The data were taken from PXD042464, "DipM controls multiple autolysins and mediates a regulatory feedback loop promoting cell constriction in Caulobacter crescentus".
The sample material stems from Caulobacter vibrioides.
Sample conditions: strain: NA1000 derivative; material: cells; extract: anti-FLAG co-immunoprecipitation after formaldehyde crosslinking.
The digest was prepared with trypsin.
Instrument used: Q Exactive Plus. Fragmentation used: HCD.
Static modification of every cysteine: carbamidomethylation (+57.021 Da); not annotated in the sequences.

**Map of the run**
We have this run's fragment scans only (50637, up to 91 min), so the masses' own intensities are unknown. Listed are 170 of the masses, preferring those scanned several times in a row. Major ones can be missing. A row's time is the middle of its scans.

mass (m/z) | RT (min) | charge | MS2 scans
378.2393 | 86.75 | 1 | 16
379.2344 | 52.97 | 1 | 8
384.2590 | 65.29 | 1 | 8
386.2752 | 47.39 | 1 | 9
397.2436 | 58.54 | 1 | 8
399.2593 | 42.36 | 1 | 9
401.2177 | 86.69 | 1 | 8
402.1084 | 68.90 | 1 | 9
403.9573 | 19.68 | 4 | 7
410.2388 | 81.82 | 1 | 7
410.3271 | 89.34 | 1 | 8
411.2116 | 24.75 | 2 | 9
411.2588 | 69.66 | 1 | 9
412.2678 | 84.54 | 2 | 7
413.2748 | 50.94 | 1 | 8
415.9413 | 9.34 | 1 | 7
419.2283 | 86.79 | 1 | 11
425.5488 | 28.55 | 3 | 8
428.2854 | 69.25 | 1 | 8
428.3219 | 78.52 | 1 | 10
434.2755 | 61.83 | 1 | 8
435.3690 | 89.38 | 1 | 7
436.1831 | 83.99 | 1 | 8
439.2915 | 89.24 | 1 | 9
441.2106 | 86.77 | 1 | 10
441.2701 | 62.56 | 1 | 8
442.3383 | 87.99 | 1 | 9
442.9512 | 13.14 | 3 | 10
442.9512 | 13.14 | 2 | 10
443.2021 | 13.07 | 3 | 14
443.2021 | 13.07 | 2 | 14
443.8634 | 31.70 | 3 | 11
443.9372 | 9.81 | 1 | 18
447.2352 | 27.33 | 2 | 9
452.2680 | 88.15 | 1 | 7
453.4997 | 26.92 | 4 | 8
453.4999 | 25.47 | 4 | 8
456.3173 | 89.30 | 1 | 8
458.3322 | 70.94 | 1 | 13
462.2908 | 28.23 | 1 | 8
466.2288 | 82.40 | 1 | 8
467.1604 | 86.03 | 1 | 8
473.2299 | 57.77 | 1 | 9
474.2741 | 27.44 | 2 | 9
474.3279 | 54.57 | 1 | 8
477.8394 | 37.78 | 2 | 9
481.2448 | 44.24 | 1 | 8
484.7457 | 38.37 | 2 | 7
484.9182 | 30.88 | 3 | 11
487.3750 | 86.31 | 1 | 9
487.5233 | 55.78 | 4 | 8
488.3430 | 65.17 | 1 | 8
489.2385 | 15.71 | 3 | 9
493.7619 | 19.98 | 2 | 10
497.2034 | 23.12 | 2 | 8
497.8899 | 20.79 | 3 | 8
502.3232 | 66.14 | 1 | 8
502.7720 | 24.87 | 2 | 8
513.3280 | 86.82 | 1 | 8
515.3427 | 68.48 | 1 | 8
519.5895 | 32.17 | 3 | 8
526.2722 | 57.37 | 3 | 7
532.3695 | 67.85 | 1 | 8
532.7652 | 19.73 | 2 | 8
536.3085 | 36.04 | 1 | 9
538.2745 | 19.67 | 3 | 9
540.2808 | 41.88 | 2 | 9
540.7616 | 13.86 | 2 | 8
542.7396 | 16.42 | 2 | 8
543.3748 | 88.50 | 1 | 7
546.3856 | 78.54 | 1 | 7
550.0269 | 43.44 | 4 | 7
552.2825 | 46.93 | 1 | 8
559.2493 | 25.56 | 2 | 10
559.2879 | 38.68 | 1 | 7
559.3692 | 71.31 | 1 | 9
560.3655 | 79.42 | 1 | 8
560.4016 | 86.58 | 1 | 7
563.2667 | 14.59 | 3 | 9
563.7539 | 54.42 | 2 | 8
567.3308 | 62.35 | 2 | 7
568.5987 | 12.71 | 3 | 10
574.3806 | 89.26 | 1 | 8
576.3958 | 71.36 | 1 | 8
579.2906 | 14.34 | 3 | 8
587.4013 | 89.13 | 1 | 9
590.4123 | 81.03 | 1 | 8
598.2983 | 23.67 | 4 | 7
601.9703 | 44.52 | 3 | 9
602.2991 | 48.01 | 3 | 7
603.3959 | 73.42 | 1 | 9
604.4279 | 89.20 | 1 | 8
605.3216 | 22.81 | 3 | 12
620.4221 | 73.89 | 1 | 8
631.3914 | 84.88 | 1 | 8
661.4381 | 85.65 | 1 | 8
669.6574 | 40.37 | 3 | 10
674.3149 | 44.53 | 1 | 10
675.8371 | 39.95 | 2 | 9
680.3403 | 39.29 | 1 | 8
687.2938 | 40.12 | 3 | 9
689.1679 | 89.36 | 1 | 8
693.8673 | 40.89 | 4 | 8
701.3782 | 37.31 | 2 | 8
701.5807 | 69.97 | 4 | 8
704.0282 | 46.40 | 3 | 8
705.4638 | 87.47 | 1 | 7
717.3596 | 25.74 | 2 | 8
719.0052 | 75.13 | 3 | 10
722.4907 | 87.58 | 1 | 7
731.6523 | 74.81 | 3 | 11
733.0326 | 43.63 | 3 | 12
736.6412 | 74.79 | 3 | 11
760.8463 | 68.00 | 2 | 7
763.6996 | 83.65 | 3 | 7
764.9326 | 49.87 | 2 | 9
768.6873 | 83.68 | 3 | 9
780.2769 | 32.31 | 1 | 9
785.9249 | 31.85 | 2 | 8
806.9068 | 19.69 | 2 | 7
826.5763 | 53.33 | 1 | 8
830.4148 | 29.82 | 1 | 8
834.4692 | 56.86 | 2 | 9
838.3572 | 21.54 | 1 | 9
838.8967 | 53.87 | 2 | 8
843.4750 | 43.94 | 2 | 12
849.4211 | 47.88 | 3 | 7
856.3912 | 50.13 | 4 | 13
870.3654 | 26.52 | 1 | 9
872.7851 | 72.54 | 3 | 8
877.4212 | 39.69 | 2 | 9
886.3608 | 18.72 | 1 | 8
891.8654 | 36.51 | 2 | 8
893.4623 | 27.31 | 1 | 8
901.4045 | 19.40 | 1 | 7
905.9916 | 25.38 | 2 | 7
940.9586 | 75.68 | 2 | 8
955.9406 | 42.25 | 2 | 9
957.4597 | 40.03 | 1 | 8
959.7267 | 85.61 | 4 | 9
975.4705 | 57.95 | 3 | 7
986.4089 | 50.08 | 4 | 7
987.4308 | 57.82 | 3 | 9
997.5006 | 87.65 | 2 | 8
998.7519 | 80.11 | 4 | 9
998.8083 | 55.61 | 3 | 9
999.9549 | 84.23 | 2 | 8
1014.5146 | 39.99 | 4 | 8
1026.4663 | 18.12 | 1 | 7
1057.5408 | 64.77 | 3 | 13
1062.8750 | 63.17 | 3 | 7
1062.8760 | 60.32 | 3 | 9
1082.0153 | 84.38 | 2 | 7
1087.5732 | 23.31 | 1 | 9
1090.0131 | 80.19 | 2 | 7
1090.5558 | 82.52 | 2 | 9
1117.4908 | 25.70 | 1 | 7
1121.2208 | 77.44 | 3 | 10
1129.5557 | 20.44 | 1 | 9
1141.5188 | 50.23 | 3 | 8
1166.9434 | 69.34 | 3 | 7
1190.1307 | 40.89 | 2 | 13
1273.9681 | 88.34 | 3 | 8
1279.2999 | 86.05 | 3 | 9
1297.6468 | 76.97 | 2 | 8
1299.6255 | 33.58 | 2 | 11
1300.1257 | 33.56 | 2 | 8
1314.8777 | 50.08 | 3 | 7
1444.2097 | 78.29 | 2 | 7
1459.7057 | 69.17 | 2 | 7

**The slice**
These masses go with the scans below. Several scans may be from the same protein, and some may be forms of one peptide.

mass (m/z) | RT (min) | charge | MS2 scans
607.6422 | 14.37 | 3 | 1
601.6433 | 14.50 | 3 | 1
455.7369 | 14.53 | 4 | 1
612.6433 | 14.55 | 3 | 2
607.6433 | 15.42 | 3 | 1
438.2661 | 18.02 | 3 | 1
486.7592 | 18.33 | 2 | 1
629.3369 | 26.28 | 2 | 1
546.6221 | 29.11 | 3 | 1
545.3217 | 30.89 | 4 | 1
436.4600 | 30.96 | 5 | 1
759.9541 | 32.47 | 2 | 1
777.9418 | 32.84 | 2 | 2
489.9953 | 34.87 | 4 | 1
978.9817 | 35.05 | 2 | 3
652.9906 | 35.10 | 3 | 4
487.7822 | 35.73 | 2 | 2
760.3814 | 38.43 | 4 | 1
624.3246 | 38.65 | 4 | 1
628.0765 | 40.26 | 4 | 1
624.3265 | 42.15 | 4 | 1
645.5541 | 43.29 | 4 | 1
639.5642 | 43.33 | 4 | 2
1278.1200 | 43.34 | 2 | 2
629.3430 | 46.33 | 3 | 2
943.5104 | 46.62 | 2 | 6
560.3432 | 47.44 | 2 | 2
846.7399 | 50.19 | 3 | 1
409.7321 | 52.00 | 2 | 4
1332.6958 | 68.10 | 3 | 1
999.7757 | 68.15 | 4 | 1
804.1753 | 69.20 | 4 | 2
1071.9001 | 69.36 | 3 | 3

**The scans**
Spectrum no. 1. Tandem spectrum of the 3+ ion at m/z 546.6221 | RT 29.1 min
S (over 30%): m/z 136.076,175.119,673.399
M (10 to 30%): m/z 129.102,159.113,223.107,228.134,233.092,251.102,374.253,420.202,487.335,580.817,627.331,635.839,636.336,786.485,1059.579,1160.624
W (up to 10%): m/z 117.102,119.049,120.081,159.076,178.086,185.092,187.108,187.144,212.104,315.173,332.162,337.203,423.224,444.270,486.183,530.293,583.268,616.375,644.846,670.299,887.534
Likeliest peptide: YSVQTGDTLGEIAKR
Confidence: 0.99
Could also be: none found
Protein: Cell division protein DipM (dipM, A0A0H3C9Q9)
Fragment matches: imm(Y) at 136.076, internal-TG at 159.076, internal-SV-CO at 159.113, y1 at 175.119, internal-SV at 187.108, a2 at 223.107, internal-VQ at 228.134, b2-H2O at 233.092, b2 at 251.102, b3-H2O at 332.162, y6^2+ at 337.203, y3 at 374.253, y8^2+ at 444.270, y4 at 487.335, y10^2+ at 530.293, y11^2+ at 580.817, y5 at 616.375, y12-H2O^2+ at 635.839, y12-NH3^2+ at 636.336, y12^2+ at 644.846, y6 at 673.399, y7 at 786.485, y8 at 887.534, y10 at 1059.579, y11 at 1160.624

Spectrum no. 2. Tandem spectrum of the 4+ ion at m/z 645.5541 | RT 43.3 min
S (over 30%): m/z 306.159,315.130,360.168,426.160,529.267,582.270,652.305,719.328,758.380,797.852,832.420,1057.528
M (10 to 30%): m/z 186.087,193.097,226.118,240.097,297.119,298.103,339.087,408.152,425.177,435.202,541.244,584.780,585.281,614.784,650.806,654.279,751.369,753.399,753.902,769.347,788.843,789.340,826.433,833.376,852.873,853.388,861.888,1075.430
Likeliest peptide: QGEQLGTVGATGGVNEPQLHFEMR plus an aluminium ion in place of three protons (+23.958 Da), site not determined
Confidence: 0.40
Could also be: anything else (confidence 0.60)
Protein: Cell division protein DipM (dipM, A0A0H3C9Q9), if the peptide is right
Fragment matches: b2 at 186.087, internal-PQ at 226.118, b3-H2O at 297.119, b3-NH3 at 298.103, y2 at 306.159, b3 at 315.130, y5^2+ at 360.168, b4-H2O at 425.177, b4-NH3 at 426.160, y3 at 435.202, y8^2+ at 529.267, y4 at 582.270, y10-NH3^2+ at 654.279, y5 at 719.328, y13^2+ at 769.347, y6 at 832.420, y8 at 1057.528

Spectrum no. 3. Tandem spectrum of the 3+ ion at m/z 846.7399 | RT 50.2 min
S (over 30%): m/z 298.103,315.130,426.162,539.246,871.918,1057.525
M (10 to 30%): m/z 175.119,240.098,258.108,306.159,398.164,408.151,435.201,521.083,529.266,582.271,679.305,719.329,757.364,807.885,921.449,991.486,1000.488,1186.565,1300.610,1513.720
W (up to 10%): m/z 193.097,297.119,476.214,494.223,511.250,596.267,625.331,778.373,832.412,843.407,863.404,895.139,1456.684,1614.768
Likeliest peptide: (pyro)-QGEQLGTVGATGGVNEPQLHFEMR
Confidence: 0.99
Could also be: none found
Protein: Cell division protein DipM (dipM, A0A0H3C9Q9)
Fragment matches: y1 at 175.119, internal-EQ-H2O at 240.098, internal-EQ at 258.108, internal-GEQ-H2O at 297.119, b3 at 298.103, y2 at 306.159, internal-GEQ at 315.130, a4 at 398.164, b4-H2O at 408.151, b4 at 426.162, y3 at 435.201, a5 at 511.250, y8^2+ at 529.266, b5 at 539.246, y4 at 582.271, b6 at 596.267, b7-H2O at 679.305, y5 at 719.329, y13^2+ at 757.364, b8-H2O at 778.373, y14^2+ at 807.885, y6 at 832.412, y15^2+ at 843.407, y16-NH3^2+ at 863.404, y16^2+ at 871.918, y17^2+ at 921.449, y19-H2O^2+ at 991.486, y19^2+ at 1000.488, y8 at 1057.525, y9 at 1186.565, y10 at 1300.610, y13 at 1513.720, y14 at 1614.768

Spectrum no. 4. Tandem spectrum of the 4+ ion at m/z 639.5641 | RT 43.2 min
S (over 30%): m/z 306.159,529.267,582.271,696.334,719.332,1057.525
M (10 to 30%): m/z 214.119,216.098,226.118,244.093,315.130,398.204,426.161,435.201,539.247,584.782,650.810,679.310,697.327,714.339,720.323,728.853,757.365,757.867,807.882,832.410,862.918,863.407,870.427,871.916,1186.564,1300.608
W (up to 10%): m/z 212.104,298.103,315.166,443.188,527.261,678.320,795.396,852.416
Against scan 3, the neutral mass is about 17.03 Da heavier. The peaks in common include scan 3's y6, y8, y8^2+, y9, y10, y13^2+, y14^2+ and y16^2+. Moved by the same mass: scan 3's b3 to 315.130, b4 to 443.188.
Likeliest peptide: QGEQLGTVGATGGVNEPQLHFEMR
Confidence: 0.99
Could also be: none found
Protein: Cell division protein DipM (dipM, A0A0H3C9Q9)
Fragment matches: internal-VN at 214.119, internal-TGG at 216.098, internal-PQ at 226.118, internal-NE at 244.093, b3-NH3 at 298.103, y2 at 306.159, b3 at 315.130, internal-GTVG at 315.166, b4-NH3 at 426.161, y3 at 435.201, b4 at 443.188, internal-LHFE at 527.261, y8^2+ at 529.267, b5-NH3 at 539.247, y4 at 582.271, y9-H2O^2+ at 584.782, y10^2+ at 650.810, b7-H2O at 696.334, b7 at 714.339, y5 at 719.332, y12^2+ at 728.853, y13^2+ at 757.365, y13^2+ isotope at 757.867, b8-H2O at 795.396, y14^2+ at 807.882, y6 at 832.410, b9-H2O at 852.416, y16-H2O^2+ at 862.918, y16-NH3^2+ at 863.407, b9 at 870.427, y16^2+ at 871.916, y8 at 1057.525, y9 at 1186.564, y10 at 1300.608

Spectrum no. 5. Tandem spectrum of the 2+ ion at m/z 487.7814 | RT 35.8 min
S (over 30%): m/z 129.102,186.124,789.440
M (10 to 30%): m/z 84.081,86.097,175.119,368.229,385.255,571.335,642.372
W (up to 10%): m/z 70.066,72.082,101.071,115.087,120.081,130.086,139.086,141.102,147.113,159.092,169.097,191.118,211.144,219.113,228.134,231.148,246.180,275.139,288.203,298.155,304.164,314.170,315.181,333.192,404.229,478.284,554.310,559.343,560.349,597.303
Likeliest peptide: GKFAWPLR
Confidence: 0.99
Could also be: none found
Protein: Cell division protein DipM (dipM, A0A0H3C9Q9)
Fragment matches: imm(P) at 70.066, imm(K-NH3) at 84.081, imm(L/I) at 86.097, imm(F) at 120.081, imm(W) at 159.092, b2-NH3 at 169.097, y1 at 175.119, b2 at 186.124, internal-FA-CO at 191.118, internal-PL at 211.144, internal-FA at 219.113, y2 at 288.203, b3-H2O at 315.181, b3 at 333.192, y3-NH3 at 368.229, y3 at 385.255, b4 at 404.229, y4-NH3 at 554.310, y4 at 571.335, y5 at 642.372, y6 at 789.440

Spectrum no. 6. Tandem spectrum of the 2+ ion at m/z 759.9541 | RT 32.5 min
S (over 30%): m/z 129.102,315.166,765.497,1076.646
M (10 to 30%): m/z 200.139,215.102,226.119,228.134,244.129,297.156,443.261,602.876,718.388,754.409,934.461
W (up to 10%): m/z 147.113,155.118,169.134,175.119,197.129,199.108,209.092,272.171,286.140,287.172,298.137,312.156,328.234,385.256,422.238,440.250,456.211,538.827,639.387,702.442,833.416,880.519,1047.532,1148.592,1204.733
Likeliest peptide: DKAKPVDPALVLPR
Confidence: 0.99
Could also be: none found
Protein: Cell division protein DipM (dipM, A0A0H3C9Q9)
Fragment matches: internal-PV-CO at 169.134, y1 at 175.119, internal-PV at 197.129, internal-KA at 200.139, b2-H2O at 226.119, b2 at 244.129, y2 at 272.171, a3 at 287.172, b3-H2O at 297.156, b3-NH3 at 298.137, internal-PVD at 312.156, b3 at 315.166, internal-KAK at 328.234, y3 at 385.256, internal-KPVD at 440.250, b4 at 443.261, y10^2+ at 538.827, y11^2+ at 602.876, b6 at 639.387, y13^2+ at 702.442, b7 at 754.409, y7 at 765.497, y8 at 880.519, y10 at 1076.646, y11 at 1204.733
Further peaks fit a co-eluting peptide: VDASTITDPAQFQK, charge 2, m/z 760.88; its peaks: y1 at 147.113, b2 at 215.102, b3 at 286.140, y3 at 422.238, y6 at 718.388, y7 at 833.416, y8 at 934.461, y10 at 1148.592

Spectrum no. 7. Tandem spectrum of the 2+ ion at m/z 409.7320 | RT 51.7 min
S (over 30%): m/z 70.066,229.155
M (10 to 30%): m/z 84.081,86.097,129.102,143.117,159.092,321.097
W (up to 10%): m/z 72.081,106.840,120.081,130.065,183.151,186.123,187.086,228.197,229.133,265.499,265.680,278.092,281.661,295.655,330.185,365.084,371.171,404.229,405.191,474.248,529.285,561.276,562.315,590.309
Relative to scan 5, this peptide measures about 156.10 Da lighter. Recurring here: scan 5's b2 and b4. Moved by the same mass: that scan's y3 to 229.155 (y2 here).
Likeliest peptide: GKFAWPL
Confidence: 0.65
Could also be: anything else (confidence 0.35)
Protein: Cell division protein DipM (dipM, A0A0H3C9Q9), if the peptide is right
Fragment matches: imm(P) at 70.066, imm(K-NH3) at 84.081, imm(L/I) at 86.097, imm(F) at 120.081, imm(W) at 159.092, b2 at 186.123, y2 at 229.155, b5^2+ at 295.655, b4 at 404.229, internal-FAW at 405.191, a5 at 562.315, b5 at 590.309

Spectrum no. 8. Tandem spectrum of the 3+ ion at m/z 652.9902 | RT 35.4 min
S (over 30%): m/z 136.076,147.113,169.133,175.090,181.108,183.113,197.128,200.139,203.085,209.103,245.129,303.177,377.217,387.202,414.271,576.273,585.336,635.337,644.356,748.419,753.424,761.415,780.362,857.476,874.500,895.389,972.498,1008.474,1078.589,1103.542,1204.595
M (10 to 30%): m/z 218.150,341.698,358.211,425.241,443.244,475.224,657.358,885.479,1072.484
Likeliest peptide: HADGWVTAYAHLSSTNVK
Confidence: 0.90
Could also be: none found
Protein: Cell division protein DipM (dipM, A0A0H3C9Q9)
Fragment matches: imm(Y) at 136.076, y1 at 147.113, a2 at 181.108, b2 at 209.103, y8^2+ at 443.244, y6 at 635.337, y7 at 748.419, y8 at 885.479, b10 at 1072.484
Further peaks fit a co-eluting peptide: ASLKGQPAPVLDGFTGDQR, charge 3, m/z 653.01; its peaks: y2 at 303.177, y4 at 475.224, y5 at 576.273, b6 at 585.336, b8 at 753.424, y7 at 780.362, y8 at 895.389, y9 at 1008.474, y11 at 1204.595

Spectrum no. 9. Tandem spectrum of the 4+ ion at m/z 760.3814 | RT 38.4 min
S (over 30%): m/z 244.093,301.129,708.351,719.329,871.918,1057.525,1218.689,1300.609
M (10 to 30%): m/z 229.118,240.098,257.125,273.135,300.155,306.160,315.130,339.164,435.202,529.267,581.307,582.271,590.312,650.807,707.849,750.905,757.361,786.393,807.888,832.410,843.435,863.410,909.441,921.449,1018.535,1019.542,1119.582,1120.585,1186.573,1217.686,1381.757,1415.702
Compared with scan 4, the neutral mass is about 483.27 Da heavier. Shared peaks include scan 4's y8, y8^2+, y9, y10, y10^2+, y13^2+, y14^2+ and y16^2+.
Likeliest peptide: QQVKQGEQLGTVGATGGVNEPQLHFEMR
Confidence: 0.90
Could also be: none found
Protein: Cell division protein DipM (dipM, A0A0H3C9Q9)
Fragment matches: b2-NH3 at 240.098, internal-NE at 244.093, b2 at 257.125, y2 at 306.160, internal-QGE at 315.130, b3-NH3 at 339.164, y3 at 435.202, y8^2+ at 529.267, y4 at 582.271, b11-H2O^2+ at 590.312, y10^2+ at 650.807, y5 at 719.329, y13^2+ at 757.361, y14^2+ at 807.888, y6 at 832.410, y16-NH3^2+ at 863.410, y16^2+ at 871.918, b8-NH3 at 909.441, y17^2+ at 921.449, y8 at 1057.525, y9 at 1186.573, y10 at 1300.609

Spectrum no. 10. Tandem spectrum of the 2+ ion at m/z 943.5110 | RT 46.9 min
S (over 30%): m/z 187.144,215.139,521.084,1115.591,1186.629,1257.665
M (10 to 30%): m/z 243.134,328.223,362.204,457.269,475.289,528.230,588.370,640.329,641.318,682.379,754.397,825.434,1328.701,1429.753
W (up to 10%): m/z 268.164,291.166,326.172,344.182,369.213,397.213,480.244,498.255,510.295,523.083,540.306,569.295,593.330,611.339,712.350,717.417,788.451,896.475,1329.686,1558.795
Likeliest peptide: TIIETAAAPTEAEIIASGK
Confidence: 0.99
Could also be: none found
Protein: Cell division protein DipM (dipM, A0A0H3C9Q9)
Fragment matches: a2 at 187.144, b2 at 215.139, internal-IE at 243.134, y3 at 291.166, internal-IET-H2O at 326.172, b3 at 328.223, internal-IET at 344.182, y4 at 362.204, b4 at 457.269, y5 at 475.289, internal-PTEAE at 528.230, b5-H2O at 540.306, y6 at 588.370, b6-H2O at 611.339, internal-PTEAEI at 641.318, b7-H2O at 682.379, y7 at 717.417, y8 at 788.451, y11 at 1115.591, y12 at 1186.629, y13 at 1257.665, y14 at 1328.701, y15 at 1429.753, y16 at 1558.795

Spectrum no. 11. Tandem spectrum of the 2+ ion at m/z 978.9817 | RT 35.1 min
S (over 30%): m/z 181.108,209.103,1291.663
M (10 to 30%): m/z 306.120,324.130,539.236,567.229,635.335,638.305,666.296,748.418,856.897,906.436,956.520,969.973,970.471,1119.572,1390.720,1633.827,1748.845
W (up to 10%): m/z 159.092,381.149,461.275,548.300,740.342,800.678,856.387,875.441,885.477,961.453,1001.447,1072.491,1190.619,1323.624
Same neutral mass as scan 8, in a different charge state and at about the same time. Recurring here: that scan's b2, b10, y6, y7 and y8.
Likeliest peptide: HADGWVTAYAHLSSTNVK
Confidence: 0.99
Could also be: none found
Protein: Cell division protein DipM (dipM, A0A0H3C9Q9)
Fragment matches: imm(W) at 159.092, a2 at 181.108, b2 at 209.103, b3-H2O at 306.120, b3 at 324.130, b4 at 381.149, y4 at 461.275, a5 at 539.236, y5 at 548.300, b5 at 567.229, y6 at 635.335, a6 at 638.305, b6 at 666.296, y7 at 748.418, b16^2+ at 856.387, y8 at 885.477, y9 at 956.520, precursor-H2O^2+ at 969.973, precursor-NH3^2+ at 970.471, b9 at 1001.447, b10 at 1072.491, y10 at 1119.572, y11 at 1190.619, y12 at 1291.663, y13 at 1390.720, y15 at 1633.827, y16 at 1748.845

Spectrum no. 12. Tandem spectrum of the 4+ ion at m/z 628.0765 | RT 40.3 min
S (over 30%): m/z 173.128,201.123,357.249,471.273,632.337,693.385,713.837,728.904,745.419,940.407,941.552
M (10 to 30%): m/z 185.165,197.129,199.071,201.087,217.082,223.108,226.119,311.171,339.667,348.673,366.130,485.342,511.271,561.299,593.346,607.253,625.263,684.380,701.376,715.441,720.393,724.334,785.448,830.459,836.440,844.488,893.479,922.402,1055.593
Likeliest peptide: KFDM(ox)SVSELAEANKLDTEKPLK
Confidence: 0.90
Could also be: none found
Protein: Cell division protein DipM (dipM, A0A0H3C9Q9)
Fragment matches: y3 at 357.249, y4 at 485.342, y10^2+ at 593.346, b5-H2O at 607.253, b5 at 625.263, y12-H2O^2+ at 684.380, y12^2+ at 693.385, y6 at 715.441, y13-NH3^2+ at 720.393, b6 at 724.334, y13^2+ at 728.904, y14^2+ at 785.448, y7 at 830.459, y16^2+ at 893.479, b8-H2O at 922.402, b8 at 940.407
Further peaks fit a co-eluting peptide: SLNPVIADVTAR, charge 2, m/z 628.35; its peaks: b2 at 201.123, y5 at 561.299, y6 at 632.337, y7 at 745.419, y8 at 844.488

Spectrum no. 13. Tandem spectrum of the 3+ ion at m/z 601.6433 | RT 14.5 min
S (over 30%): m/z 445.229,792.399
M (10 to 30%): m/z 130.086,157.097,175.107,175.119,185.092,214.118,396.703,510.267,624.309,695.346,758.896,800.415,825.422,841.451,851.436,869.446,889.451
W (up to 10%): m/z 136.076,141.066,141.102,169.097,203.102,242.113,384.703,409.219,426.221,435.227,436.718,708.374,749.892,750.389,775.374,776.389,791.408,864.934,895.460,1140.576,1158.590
Likeliest peptide: unknown

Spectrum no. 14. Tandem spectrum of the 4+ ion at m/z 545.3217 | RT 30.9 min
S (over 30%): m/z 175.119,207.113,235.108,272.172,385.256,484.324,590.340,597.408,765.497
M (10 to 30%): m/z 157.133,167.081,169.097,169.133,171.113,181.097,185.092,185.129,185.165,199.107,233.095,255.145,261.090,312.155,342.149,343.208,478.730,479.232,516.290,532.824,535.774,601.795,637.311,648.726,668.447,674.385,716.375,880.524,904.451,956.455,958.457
Relative to scan 6, the neutral mass is about 659.36 Da heavier. Shared peaks include scan 6's y1, y2, y3, y7 and y8.
Likeliest peptide: YAPTVKDKAKPVDPALVLPR
Confidence: 0.90
Could also be: none found
Protein: Cell division protein DipM (dipM, A0A0H3C9Q9)
Fragment matches: internal-AL-CO at 157.133, internal-AP at 169.097, internal-PT-CO at 171.113, y1 at 175.119, internal-PT-H2O at 181.097, internal-AL at 185.129, internal-PT at 199.107, a2 at 207.113, b2 at 235.108, y2-NH3 at 255.145, y2 at 272.172, internal-PVD at 312.155, y3 at 385.256, y4 at 484.324, y5 at 597.408, y18^3+ at 648.726, y6 at 668.447, y7 at 765.497, y8 at 880.524

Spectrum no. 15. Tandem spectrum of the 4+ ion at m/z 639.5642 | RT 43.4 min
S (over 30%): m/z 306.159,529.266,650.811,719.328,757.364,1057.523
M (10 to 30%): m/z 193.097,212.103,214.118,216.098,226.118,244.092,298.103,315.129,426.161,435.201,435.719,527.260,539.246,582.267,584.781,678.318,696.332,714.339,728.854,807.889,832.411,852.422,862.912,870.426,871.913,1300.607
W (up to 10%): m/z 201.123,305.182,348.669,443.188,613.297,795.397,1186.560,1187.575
Same precursor as scan 4 and at about the same time. Shared peaks include scan 4's y8^2+, y9, y10, y10^2+, y12^2+, y13^2+, y14^2+ and y16^2+.
Likeliest peptide: QGEQLGTVGATGGVNEPQLHFEMR
Confidence: 0.99
Could also be: none found
Protein: Cell division protein DipM (dipM, A0A0H3C9Q9)
Fragment matches: internal-TV at 201.123, internal-VN at 214.118, internal-TGG at 216.098, internal-PQ at 226.118, internal-NE at 244.092, b3-NH3 at 298.103, y2 at 306.159, b3 at 315.129, b4-NH3 at 426.161, y3 at 435.201, b4 at 443.188, internal-LHFE at 527.260, y8^2+ at 529.266, b5-NH3 at 539.246, y4 at 582.267, y9-H2O^2+ at 584.781, b6 at 613.297, y10^2+ at 650.811, b7-H2O at 696.332, b7 at 714.339, y5 at 719.328, y12^2+ at 728.854, y13^2+ at 757.364, b8-H2O at 795.397, y14^2+ at 807.889, y6 at 832.411, b9-H2O at 852.422, y16-H2O^2+ at 862.912, b9 at 870.426, y16^2+ at 871.913, y8 at 1057.523, y9 at 1186.560, y10 at 1300.607

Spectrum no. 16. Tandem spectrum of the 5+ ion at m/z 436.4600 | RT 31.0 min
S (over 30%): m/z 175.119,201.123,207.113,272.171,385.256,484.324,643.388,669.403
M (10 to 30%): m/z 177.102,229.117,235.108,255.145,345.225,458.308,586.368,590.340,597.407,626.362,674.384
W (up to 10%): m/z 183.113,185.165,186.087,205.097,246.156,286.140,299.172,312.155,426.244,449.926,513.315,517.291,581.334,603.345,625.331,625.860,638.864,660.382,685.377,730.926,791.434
The same neutral mass as scan 14, at another charge and at about the same time. The peaks in common include that scan's b2, y1, y2, y3, y4 and y5.
Likeliest peptide: YAPTVKDKAKPVDPALVLPR
Confidence: 0.90
Could also be: none found
Protein: Cell division protein DipM (dipM, A0A0H3C9Q9)
Fragment matches: y1 at 175.119, a2 at 207.113, b2 at 235.108, y2-NH3 at 255.145, y2 at 272.171, internal-PVD at 312.155, y3 at 385.256, y4 at 484.324, y5 at 597.407, b15^2+ at 791.434
Further peaks fit a co-eluting peptide: DLGQLVAR, charge 2, m/z 436.25; its peaks: b2 at 229.117, y2 at 246.156, b3 at 286.140, y3 at 345.225, y4 at 458.308, y5 at 586.368, y6 at 643.388

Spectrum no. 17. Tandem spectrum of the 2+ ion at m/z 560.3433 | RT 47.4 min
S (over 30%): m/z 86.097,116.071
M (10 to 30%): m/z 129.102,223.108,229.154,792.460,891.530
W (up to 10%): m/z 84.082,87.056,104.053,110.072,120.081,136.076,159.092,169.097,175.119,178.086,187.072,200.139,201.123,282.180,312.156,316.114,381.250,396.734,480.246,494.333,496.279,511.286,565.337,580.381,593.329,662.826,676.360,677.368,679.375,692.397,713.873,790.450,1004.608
Likeliest peptide: AKPVDPALVLP
Confidence: 0.99
Could also be: none found
Protein: Cell division protein DipM (dipM, A0A0H3C9Q9)
Fragment matches: imm(K-NH3) at 84.082, imm(L/I) at 86.097, y1 at 116.071, internal-PA at 169.097, b2 at 200.139, y2 at 229.154, internal-PAL at 282.180, internal-PVD at 312.156, internal-PALV at 381.250, b8^2+ at 396.734, internal-PVDPA at 480.246, internal-PALVL at 494.333, b5 at 511.286, internal-PVDPAL at 593.329, b7 at 679.375, b8 at 792.460, b9 at 891.530, b10 at 1004.608

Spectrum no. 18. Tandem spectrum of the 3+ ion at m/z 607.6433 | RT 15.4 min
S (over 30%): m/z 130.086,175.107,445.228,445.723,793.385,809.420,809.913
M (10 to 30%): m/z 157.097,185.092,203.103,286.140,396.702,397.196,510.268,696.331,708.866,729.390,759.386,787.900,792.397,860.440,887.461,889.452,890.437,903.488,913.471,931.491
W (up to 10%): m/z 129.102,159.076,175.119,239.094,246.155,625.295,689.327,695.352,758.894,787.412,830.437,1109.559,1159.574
Likeliest peptide: TTTTTRPATPPAN(deam)TYAR
Confidence: 0.99
Could also be: none found
Protein: Cell division protein DipM (dipM, A0A0H3C9Q9)
Fragment matches: a2 at 175.107, y1 at 175.119, b2-H2O at 185.092, b2 at 203.103, y2 at 246.155, b3-H2O at 286.140, y7^2+ at 397.196, y8^2+ at 445.723, y4 at 510.268, y5 at 625.295, y6 at 696.331, y13^2+ at 708.866, y7 at 793.385, y15^2+ at 809.913, b8 at 830.437, y16^2+ at 860.440, y8 at 890.437, a9 at 903.488, b9-H2O at 913.471, b9 at 931.491, y11 at 1159.574

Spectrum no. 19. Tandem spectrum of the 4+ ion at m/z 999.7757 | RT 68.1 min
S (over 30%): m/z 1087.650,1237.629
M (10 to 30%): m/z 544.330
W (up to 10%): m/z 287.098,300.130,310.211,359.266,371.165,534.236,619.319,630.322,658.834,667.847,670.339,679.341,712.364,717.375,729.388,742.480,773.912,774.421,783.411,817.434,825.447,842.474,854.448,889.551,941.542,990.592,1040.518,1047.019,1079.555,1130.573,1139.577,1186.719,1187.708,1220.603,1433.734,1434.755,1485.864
Likeliest peptide: NDGLNIRAPQGTPVLSSADGEIAYAGNQVPTFGNLVLVK
Confidence: 0.90
Could also be: none found
Protein: Cell division protein DipM (dipM, A0A0H3C9Q9)
Fragment matches: b3 at 287.098, internal-GNQ at 300.130, internal-PVL at 310.211, y3 at 359.266, internal-AGNQ at 371.165, y10^2+ at 544.330, b12^2+ at 619.319, internal-PTFGNL at 630.322, b13-H2O^2+ at 658.834, b13^2+ at 667.847, b14^2+ at 717.375, y7 at 742.480, b15^2+ at 773.912, b7 at 783.411, b16^2+ at 817.434, b8 at 854.448, y8 at 889.551, y9 at 990.592, b21^2+ at 1047.019, b10 at 1079.555, y10 at 1087.650, b23-NH3^2+ at 1130.573, y11 at 1186.719, b24^2+ at 1220.603, b12 at 1237.629, b14 at 1433.734, y14 at 1485.864

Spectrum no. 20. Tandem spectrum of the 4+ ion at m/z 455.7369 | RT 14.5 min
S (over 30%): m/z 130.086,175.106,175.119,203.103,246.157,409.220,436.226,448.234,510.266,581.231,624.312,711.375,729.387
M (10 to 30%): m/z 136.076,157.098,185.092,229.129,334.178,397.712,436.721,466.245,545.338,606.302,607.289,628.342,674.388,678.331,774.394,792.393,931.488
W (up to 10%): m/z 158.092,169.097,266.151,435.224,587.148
Against scan 18, the neutral mass is about 0.99 Da lighter. The peaks in common include that scan's b2, b9, y1, y2 and y4. Shifted by that mass: that scan's y5 to 624.312.
Likeliest peptide: TTTTTRPATPPANTYAR
Confidence: 0.99
Could also be: none found
Protein: Cell division protein DipM (dipM, A0A0H3C9Q9)
Fragment matches: imm(Y) at 136.076, y1-NH3 at 158.092, internal-PA at 169.097, a2 at 175.106, y1 at 175.119, b2-H2O at 185.092, b2 at 203.103, y2-NH3 at 229.129, y2 at 246.157, internal-PPA at 266.151, y3 at 409.220, y8-H2O^2+ at 436.226, y8-NH3^2+ at 436.721, b9^2+ at 466.245, y4 at 510.266, y5-H2O at 606.302, y5-NH3 at 607.289, y5 at 624.312, y7-H2O at 774.394, b9 at 931.488

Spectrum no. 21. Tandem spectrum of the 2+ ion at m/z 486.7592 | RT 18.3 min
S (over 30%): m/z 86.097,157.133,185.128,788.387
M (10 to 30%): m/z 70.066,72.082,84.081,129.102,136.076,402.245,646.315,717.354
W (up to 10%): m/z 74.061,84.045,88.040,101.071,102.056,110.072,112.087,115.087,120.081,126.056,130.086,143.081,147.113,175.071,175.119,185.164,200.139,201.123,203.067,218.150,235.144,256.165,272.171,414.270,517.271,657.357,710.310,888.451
Likeliest peptide: ALAAEN(deam)NLR
Confidence: 0.98
Could also be: none found
Protein: Cell division protein DipM (dipM, A0A0H3C9Q9)
Fragment matches: imm(E-H2O) at 84.045, imm(L/I) at 86.097, imm(E) at 102.056, imm(R-NH3) at 112.087, internal-AA-CO at 115.087, internal-AA at 143.081, a2 at 157.133, y1 at 175.119, b2 at 185.128, b3 at 256.165, y3 at 402.245, y4 at 517.271, y5 at 646.315, y6 at 717.354, y7 at 788.387

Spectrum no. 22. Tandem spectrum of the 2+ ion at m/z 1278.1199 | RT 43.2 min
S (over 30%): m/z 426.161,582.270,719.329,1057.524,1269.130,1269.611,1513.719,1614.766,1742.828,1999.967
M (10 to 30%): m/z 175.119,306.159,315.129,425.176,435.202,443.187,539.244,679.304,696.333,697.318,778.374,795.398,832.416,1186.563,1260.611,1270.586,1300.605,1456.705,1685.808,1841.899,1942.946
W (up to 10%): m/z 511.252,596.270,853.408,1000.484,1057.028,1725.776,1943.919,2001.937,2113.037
The same neutral mass as scan 4, at another charge and at about the same time. Shared peaks include that scan's y2, y3, y4, y5, y6, y8, y9 and y10.
Likeliest peptide: QGEQLGTVGATGGVNEPQLHFEMR
Confidence: 0.99
Could also be: none found
Protein: Cell division protein DipM (dipM, A0A0H3C9Q9)
Fragment matches: y1 at 175.119, y2 at 306.159, b3 at 315.129, b4-H2O at 425.176, b4-NH3 at 426.161, y3 at 435.202, b4 at 443.187, b5-NH3 at 539.244, y4 at 582.270, b6-NH3 at 596.270, b7-H2O at 696.333, b7-NH3 at 697.318, y5 at 719.329, b8-H2O at 795.398, y6 at 832.416, b9-NH3 at 853.408, y19^2+ at 1000.484, y20^2+ at 1057.028, y8 at 1057.524, y9 at 1186.563, precursor-NH3^2+ at 1269.611, y10 at 1300.605, y12 at 1456.705, y13 at 1513.719, y14 at 1614.766, y15 at 1685.808, y16 at 1742.828, y17 at 1841.899, y18 at 1942.946, y19 at 1999.967, y20 at 2113.037

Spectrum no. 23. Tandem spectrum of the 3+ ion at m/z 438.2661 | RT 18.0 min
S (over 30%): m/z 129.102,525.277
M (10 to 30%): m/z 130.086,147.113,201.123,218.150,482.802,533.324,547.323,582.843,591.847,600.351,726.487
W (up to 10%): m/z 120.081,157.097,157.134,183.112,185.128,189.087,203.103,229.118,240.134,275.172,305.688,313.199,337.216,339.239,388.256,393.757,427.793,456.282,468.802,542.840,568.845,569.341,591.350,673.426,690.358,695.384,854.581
Likeliest peptide: LDTEKPLKLGAK
Confidence: 0.99
Could also be: none found
Protein: Cell division protein DipM (dipM, A0A0H3C9Q9)
Fragment matches: y1-H2O at 129.102, y1-NH3 at 130.086, y1 at 147.113, a2 at 201.123, y2 at 218.150, b2 at 229.118, y3 at 275.172, internal-KPL at 339.239, y4 at 388.256, y8^2+ at 427.793, y10^2+ at 542.840, y11-H2O^2+ at 591.350, y11^2+ at 600.351, y7 at 726.487, y8 at 854.581

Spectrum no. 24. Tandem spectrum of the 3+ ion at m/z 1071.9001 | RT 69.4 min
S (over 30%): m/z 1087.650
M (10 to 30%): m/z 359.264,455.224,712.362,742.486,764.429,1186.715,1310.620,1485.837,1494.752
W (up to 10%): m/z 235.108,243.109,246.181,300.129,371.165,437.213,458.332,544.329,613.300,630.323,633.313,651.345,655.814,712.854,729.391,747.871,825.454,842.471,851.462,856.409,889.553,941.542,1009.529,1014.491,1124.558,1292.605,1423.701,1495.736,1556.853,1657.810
Against scan 19, this peptide measures about 782.40 Da lighter. The peaks in common include that scan's y3, y7, y8, y10, y10^2+, y11 and y14. Shifted by that mass: that scan's b12 to 455.224 (b5 here), b14 to 651.345 (b7 here).
Likeliest peptide: APQGTPVLSSADGEIAYAGNQVPTFGNLVLVK
Confidence: 0.95
Could also be: none found
Protein: Cell division protein DipM (dipM, A0A0H3C9Q9)
Fragment matches: internal-AY at 235.108, internal-NQ at 243.109, y2 at 246.181, internal-GNQ at 300.129, y3 at 359.264, internal-AGNQ at 371.165, b5-H2O at 437.213, b5 at 455.224, y4 at 458.332, y10^2+ at 544.329, internal-PTFGNL at 630.323, b7 at 651.345, y7 at 742.486, b8 at 764.429, b9 at 851.462, y8 at 889.553, b11 at 1009.529, y10 at 1087.650, b12 at 1124.558, y11 at 1186.715, b14-H2O at 1292.605, b14 at 1310.620, b15 at 1423.701, y14 at 1485.837, b16 at 1494.752, b17 at 1657.810

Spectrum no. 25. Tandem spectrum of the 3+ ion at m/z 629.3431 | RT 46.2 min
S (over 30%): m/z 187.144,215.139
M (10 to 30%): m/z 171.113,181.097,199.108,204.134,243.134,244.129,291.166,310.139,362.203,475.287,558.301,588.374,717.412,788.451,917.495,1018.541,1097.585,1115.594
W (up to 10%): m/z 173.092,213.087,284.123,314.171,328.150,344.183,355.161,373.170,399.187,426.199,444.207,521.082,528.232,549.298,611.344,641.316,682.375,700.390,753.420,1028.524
The same neutral mass as scan 10, in a different charge state. The peaks in common include that scan's b2, y3, y4, y5, y6, y7, y8 and y11.
Likeliest peptide: TIIETAAAPTEAEIIASGK
Confidence: 0.99
Could also be: none found
Protein: Cell division protein DipM (dipM, A0A0H3C9Q9)
Fragment matches: internal-PT-CO at 171.113, y4-NH3^2+ at 173.092, internal-PT-H2O at 181.097, a2 at 187.144, internal-PT at 199.108, y2 at 204.134, b2 at 215.139, internal-IE at 243.134, internal-TAA at 244.129, y3 at 291.166, internal-PTE-H2O at 310.139, internal-AEI at 314.171, internal-PTE at 328.150, internal-IET at 344.183, y4 at 362.203, internal-ETAA at 373.170, internal-APTE at 399.187, y5 at 475.287, internal-PTEAE at 528.232, y11-H2O^2+ at 549.298, y11^2+ at 558.301, y6 at 588.374, b6-H2O at 611.344, internal-PTEAEI at 641.316, b7-H2O at 682.375, b7 at 700.390, y7 at 717.412, b8-H2O at 753.420, y8 at 788.451, y9 at 917.495, y10 at 1018.541, y11-H2O at 1097.585, y11 at 1115.594

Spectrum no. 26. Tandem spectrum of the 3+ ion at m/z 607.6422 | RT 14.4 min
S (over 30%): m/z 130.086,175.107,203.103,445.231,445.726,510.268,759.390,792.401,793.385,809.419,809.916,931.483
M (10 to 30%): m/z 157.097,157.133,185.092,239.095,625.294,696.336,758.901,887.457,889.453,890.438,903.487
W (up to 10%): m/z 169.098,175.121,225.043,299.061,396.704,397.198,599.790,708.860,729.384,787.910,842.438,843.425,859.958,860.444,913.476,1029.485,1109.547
Same precursor as scan 18. Recurring here: that scan's y6, y7, y7^2+, y8, y8^2+, y13^2+, y15^2+ and y16^2+.
Likeliest peptide: TTTTTRPATPPAN(deam)TYAR
Confidence: 0.98
Could also be: none found
Protein: Cell division protein DipM (dipM, A0A0H3C9Q9)
Fragment matches: internal-PA at 169.098, a2 at 175.107, y1 at 175.121, b2-H2O at 185.092, b2 at 203.103, y7^2+ at 397.198, y8^2+ at 445.726, y4 at 510.268, y5 at 625.294, y6 at 696.336, y13^2+ at 708.860, b7 at 759.390, y7 at 793.385, y15^2+ at 809.916, y16^2+ at 860.444, y8 at 890.438, a9 at 903.487, b9-H2O at 913.476, b9 at 931.483

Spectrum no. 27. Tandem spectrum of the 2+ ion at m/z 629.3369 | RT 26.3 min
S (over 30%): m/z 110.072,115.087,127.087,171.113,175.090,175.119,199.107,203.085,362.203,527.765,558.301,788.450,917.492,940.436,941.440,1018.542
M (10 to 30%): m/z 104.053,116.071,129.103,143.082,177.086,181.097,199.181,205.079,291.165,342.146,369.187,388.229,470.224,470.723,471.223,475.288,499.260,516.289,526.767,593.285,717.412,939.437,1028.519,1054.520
Relative to scan 10, the neutral mass is about 628.35 Da lighter. The peaks in common include that scan's y3, y4, y5, y7 and y8.
Likeliest peptide: AAPTEAEIIASGK
Confidence: 0.99
Could also be: none found
Protein: Cell division protein DipM (dipM, A0A0H3C9Q9)
Fragment matches: a2 at 115.087, y1-H2O at 129.103, b2 at 143.082, y3 at 291.165, y4 at 362.203, b5 at 470.224, y5 at 475.288, y11^2+ at 558.301, y7 at 717.412, y8 at 788.450, y9 at 917.492, y10 at 1018.542

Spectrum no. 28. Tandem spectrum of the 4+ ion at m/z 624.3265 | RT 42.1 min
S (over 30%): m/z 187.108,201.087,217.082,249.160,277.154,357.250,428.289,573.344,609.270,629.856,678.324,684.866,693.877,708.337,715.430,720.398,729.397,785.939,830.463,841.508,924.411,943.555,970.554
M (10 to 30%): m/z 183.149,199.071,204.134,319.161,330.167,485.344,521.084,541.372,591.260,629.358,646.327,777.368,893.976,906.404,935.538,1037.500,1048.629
Relative to scan 12, this peptide measures about 15.00 Da lighter. Shared peaks include that scan's y3, y4, y6 and y7.
Likeliest peptide: KFDMSVSELAEAN(deam)KLDTEKPLK
Confidence: 0.90
Could also be: none found
Protein: Cell division protein DipM (dipM, A0A0H3C9Q9)
Fragment matches: internal-SV at 187.108, internal-SE-H2O at 199.071, internal-AE at 201.087, internal-SE at 217.082, internal-SEL at 330.167, y3 at 357.250, y4 at 485.344, b5-H2O at 591.260, b5 at 609.270, y11^2+ at 629.358, y11^2+ isotope at 629.856, y12-H2O^2+ at 684.866, y12^2+ at 693.877, b6 at 708.337, y6 at 715.430, y13-H2O^2+ at 720.398, y13^2+ at 729.397, b7-H2O at 777.368, y14^2+ at 785.939, y7 at 830.463, y16^2+ at 893.976, b8-H2O at 906.404, b8 at 924.411, y8 at 943.555, b9 at 1037.500

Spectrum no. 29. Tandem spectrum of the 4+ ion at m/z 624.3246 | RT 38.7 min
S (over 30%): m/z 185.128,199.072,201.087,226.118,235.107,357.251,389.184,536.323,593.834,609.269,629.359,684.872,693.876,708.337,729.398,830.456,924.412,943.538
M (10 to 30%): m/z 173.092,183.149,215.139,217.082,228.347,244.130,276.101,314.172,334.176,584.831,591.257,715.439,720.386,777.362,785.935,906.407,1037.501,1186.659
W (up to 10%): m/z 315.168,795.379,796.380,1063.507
The same precursor as scan 28, but 3 min earlier. Shared peaks include scan 28's y3, y6, y7, y8, y11^2+, y12^2+, y13^2+ and y14^2+.
Likeliest peptide: KFDMSVSELAEAN(deam)KLDTEKPLK
Confidence: 0.95
Could also be: none found
Protein: Cell division protein DipM (dipM, A0A0H3C9Q9)
Fragment matches: internal-AE-CO at 173.092, internal-LA at 185.128, internal-SE-H2O at 199.072, internal-AE at 201.087, internal-SE at 217.082, internal-N(deam)K at 244.130, internal-ELA at 314.172, internal-AN(deam)K at 315.168, y3 at 357.251, b7-H2O^2+ at 389.184, y9^2+ at 536.323, y10-H2O^2+ at 584.831, b5-H2O at 591.257, y10^2+ at 593.834, b5 at 609.269, y11^2+ at 629.359, y12-H2O^2+ at 684.872, y12^2+ at 693.876, b6 at 708.337, y6 at 715.439, y13-H2O^2+ at 720.386, y13^2+ at 729.398, b7-H2O at 777.362, y14^2+ at 785.935, b7 at 795.379, y7 at 830.456, b8-H2O at 906.407, b8 at 924.412, y8 at 943.538, b9 at 1037.501, y10 at 1186.659

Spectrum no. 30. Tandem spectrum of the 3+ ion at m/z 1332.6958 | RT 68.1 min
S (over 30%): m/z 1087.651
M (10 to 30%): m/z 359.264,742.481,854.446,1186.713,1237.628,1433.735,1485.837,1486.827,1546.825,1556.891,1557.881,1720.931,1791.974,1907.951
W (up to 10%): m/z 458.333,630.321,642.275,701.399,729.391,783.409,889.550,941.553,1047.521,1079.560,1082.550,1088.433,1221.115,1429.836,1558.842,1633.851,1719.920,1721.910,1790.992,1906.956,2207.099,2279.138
Same neutral mass as scan 19, in a different charge state and at about the same time. The peaks in common include that scan's b12, b14, y3, y7, y8, y10, y11 and y14.
Likeliest peptide: NDGLNIRAPQGTPVLSSADGEIAYAGNQVPTFGNLVLVK
Confidence: 0.99
Could also be: none found
Protein: Cell division protein DipM (dipM, A0A0H3C9Q9)
Fragment matches: y3 at 359.264, y4 at 458.333, internal-PTFGNL at 630.321, y7 at 742.481, b7 at 783.409, b8 at 854.446, y8 at 889.550, b10 at 1079.560, y10 at 1087.651, y11 at 1186.713, b12 at 1237.628, b14 at 1433.735, y14 at 1485.837, y14 isotope at 1486.827, b15 at 1546.825, y15 at 1556.891, b16 at 1633.851, y16 at 1719.920, y17 at 1790.992, b19 at 1906.956

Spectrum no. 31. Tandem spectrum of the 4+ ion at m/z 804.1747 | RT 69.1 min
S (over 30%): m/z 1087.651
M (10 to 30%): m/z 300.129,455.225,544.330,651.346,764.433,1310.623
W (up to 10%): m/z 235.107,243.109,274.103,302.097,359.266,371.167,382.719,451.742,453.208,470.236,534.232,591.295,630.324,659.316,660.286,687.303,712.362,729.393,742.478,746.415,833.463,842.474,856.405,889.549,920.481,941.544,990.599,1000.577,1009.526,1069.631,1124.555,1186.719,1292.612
The same neutral mass as scan 24, at another charge and at about the same time. Shared peaks include scan 24's b12, b14, y3, y7, y8, y10, y10^2+ and y11.
Likeliest peptide: APQGTPVLSSADGEIAYAGNQVPTFGNLVLVK
Confidence: 0.90
Could also be: none found
Protein: Cell division protein DipM (dipM, A0A0H3C9Q9)
Fragment matches: internal-AY at 235.107, internal-NQ at 243.109, internal-SAD at 274.103, internal-GNQ at 300.129, internal-DGE at 302.097, y3 at 359.266, internal-AGNQ at 371.167, b5 at 455.225, y10^2+ at 544.330, internal-PTFGNL at 630.324, b7 at 651.346, y7 at 742.478, b8-H2O at 746.415, b8 at 764.433, y8 at 889.549, b10-H2O at 920.481, y9 at 990.599, b11 at 1009.526, y10-H2O at 1069.631, y10 at 1087.651, b12 at 1124.555, y11 at 1186.719, b14-H2O at 1292.612, b14 at 1310.623

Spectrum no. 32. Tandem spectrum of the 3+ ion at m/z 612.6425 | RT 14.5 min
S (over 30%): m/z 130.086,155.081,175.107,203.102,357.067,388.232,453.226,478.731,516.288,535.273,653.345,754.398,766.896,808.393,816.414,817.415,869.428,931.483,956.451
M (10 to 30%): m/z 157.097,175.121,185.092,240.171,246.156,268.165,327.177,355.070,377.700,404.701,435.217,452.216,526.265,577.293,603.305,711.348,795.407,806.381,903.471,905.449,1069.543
Likeliest peptide: unidentified

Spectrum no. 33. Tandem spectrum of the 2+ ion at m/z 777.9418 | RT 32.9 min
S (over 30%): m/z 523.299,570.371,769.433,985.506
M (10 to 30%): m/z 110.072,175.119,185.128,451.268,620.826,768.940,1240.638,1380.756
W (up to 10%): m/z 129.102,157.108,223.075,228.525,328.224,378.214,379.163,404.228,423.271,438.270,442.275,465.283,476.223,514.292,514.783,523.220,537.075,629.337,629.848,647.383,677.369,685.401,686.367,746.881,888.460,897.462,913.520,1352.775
Likeliest peptide: IALPDGFRDKGPIR
Confidence: 0.99
Could also be: none found
Protein: Cell division protein DipM (dipM, A0A0H3C9Q9)
Fragment matches: y1-H2O at 157.108, y1 at 175.119, b2 at 185.128, y4 at 442.275, internal-DGFR at 476.223, y9-H2O^2+ at 514.292, y9-NH3^2+ at 514.783, y9^2+ at 523.299, y5 at 570.371, y11-NH3^2+ at 620.826, y11^2+ at 629.337, y12-NH3^2+ at 677.369, y6 at 685.401, precursor-H2O^2+ at 768.940, precursor-NH3^2+ at 769.433, b9 at 985.506, y11-NH3 at 1240.638, b13 at 1380.756

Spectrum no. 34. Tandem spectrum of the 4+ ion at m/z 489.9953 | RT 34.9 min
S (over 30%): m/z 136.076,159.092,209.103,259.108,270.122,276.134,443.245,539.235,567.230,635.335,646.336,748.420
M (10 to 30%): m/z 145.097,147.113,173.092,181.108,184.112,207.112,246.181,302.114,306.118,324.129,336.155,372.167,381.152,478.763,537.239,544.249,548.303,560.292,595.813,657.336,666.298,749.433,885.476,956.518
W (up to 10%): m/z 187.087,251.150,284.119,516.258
The same neutral mass as scan 11, at another charge and at about the same time. Recurring here: scan 11's b4, b5, b6, y5, y6, y7, y8 and y9.
Likeliest peptide: HADGWVTAYAHLSSTNVK
Confidence: 0.99
Could also be: none found
Protein: Cell division protein DipM (dipM, A0A0H3C9Q9)
Fragment matches: imm(Y) at 136.076, internal-TA-CO at 145.097, y1 at 147.113, imm(W) at 159.092, internal-TA at 173.092, a2 at 181.108, b2 at 209.103, y2 at 246.181, internal-HL at 251.150, b5^2+ at 284.119, b3-H2O at 306.118, b3 at 324.129, internal-TAY at 336.155, internal-YAH at 372.167, b4 at 381.152, y8^2+ at 443.245, y9^2+ at 478.763, a5 at 539.235, y5 at 548.303, y10^2+ at 560.292, b5 at 567.230, y11^2+ at 595.813, y6 at 635.335, y12^2+ at 646.336, b6 at 666.298, y7 at 748.420, y8 at 885.476, y9 at 956.518

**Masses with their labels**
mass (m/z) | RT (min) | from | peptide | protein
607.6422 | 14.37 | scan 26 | TTTTTRPATPPAN(deam)TYAR | dipM
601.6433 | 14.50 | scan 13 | unknown | -
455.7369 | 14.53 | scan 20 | TTTTTRPATPPANTYAR | dipM
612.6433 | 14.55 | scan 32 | unknown | -
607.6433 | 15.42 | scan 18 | TTTTTRPATPPAN(deam)TYAR | dipM
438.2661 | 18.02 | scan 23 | LDTEKPLKLGAK | dipM
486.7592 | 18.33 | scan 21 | ALAAEN(deam)NLR | dipM
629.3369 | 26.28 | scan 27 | AAPTEAEIIASGK | dipM
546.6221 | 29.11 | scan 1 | YSVQTGDTLGEIAKR | dipM
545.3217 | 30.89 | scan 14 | YAPTVKDKAKPVDPALVLPR | dipM
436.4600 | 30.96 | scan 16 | YAPTVKDKAKPVDPALVLPR | dipM
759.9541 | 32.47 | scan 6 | DKAKPVDPALVLPR | dipM
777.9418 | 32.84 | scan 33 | IALPDGFRDKGPIR | dipM
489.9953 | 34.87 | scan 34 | HADGWVTAYAHLSSTNVK | dipM
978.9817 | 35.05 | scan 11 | HADGWVTAYAHLSSTNVK | dipM
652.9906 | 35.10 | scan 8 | HADGWVTAYAHLSSTNVK | dipM
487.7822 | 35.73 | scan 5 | GKFAWPLR | dipM
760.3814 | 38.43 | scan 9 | QQVKQGEQLGTVGATGGVNEPQLHFEMR | dipM
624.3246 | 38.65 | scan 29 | KFDMSVSELAEAN(deam)KLDTEKPLK | dipM
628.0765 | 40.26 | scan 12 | KFDM(ox)SVSELAEANKLDTEKPLK | dipM
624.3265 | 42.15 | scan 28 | KFDMSVSELAEAN(deam)KLDTEKPLK | dipM
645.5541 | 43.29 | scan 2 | QGEQLGTVGATGGVNEPQLHFEMR with an aluminium ion in place of three protons (+23.958 Da) (unlocalised) (only a guess) | dipM, if the peptide is right
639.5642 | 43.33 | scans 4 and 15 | QGEQLGTVGATGGVNEPQLHFEMR | dipM
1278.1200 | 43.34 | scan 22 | QGEQLGTVGATGGVNEPQLHFEMR | dipM
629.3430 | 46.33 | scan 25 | TIIETAAAPTEAEIIASGK | dipM
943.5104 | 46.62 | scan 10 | TIIETAAAPTEAEIIASGK | dipM
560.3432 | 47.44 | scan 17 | AKPVDPALVLP | dipM
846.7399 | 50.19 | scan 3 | (pyro)-QGEQLGTVGATGGVNEPQLHFEMR | dipM
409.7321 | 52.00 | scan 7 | GKFAWPL (uncertain) | dipM, if the peptide is right
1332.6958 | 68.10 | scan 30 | NDGLNIRAPQGTPVLSSADGEIAYAGNQVPTFGNLVLVK | dipM
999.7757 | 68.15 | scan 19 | NDGLNIRAPQGTPVLSSADGEIAYAGNQVPTFGNLVLVK | dipM
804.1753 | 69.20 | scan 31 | APQGTPVLSSADGEIAYAGNQVPTFGNLVLVK | dipM
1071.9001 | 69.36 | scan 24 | APQGTPVLSSADGEIAYAGNQVPTFGNLVLVK | dipM

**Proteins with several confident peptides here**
- Scans 1, 3, 4, 5, 6, 8, 9, 10, 11, 12, 14, 15, 16, 17, 18, 19, 20, 21, 22, 23, 24, 25, 26, 27, 28, 29, 30, 31, 33 and 34: 17 peptides of Cell division protein DipM (dipM, A0A0H3C9Q9). These scans cover residues 311-336, 347-361, 368-376, 387-417, 461-487, 503-559 and 562-609 of its 609 residues. Scans 2 and 7 may belong here too.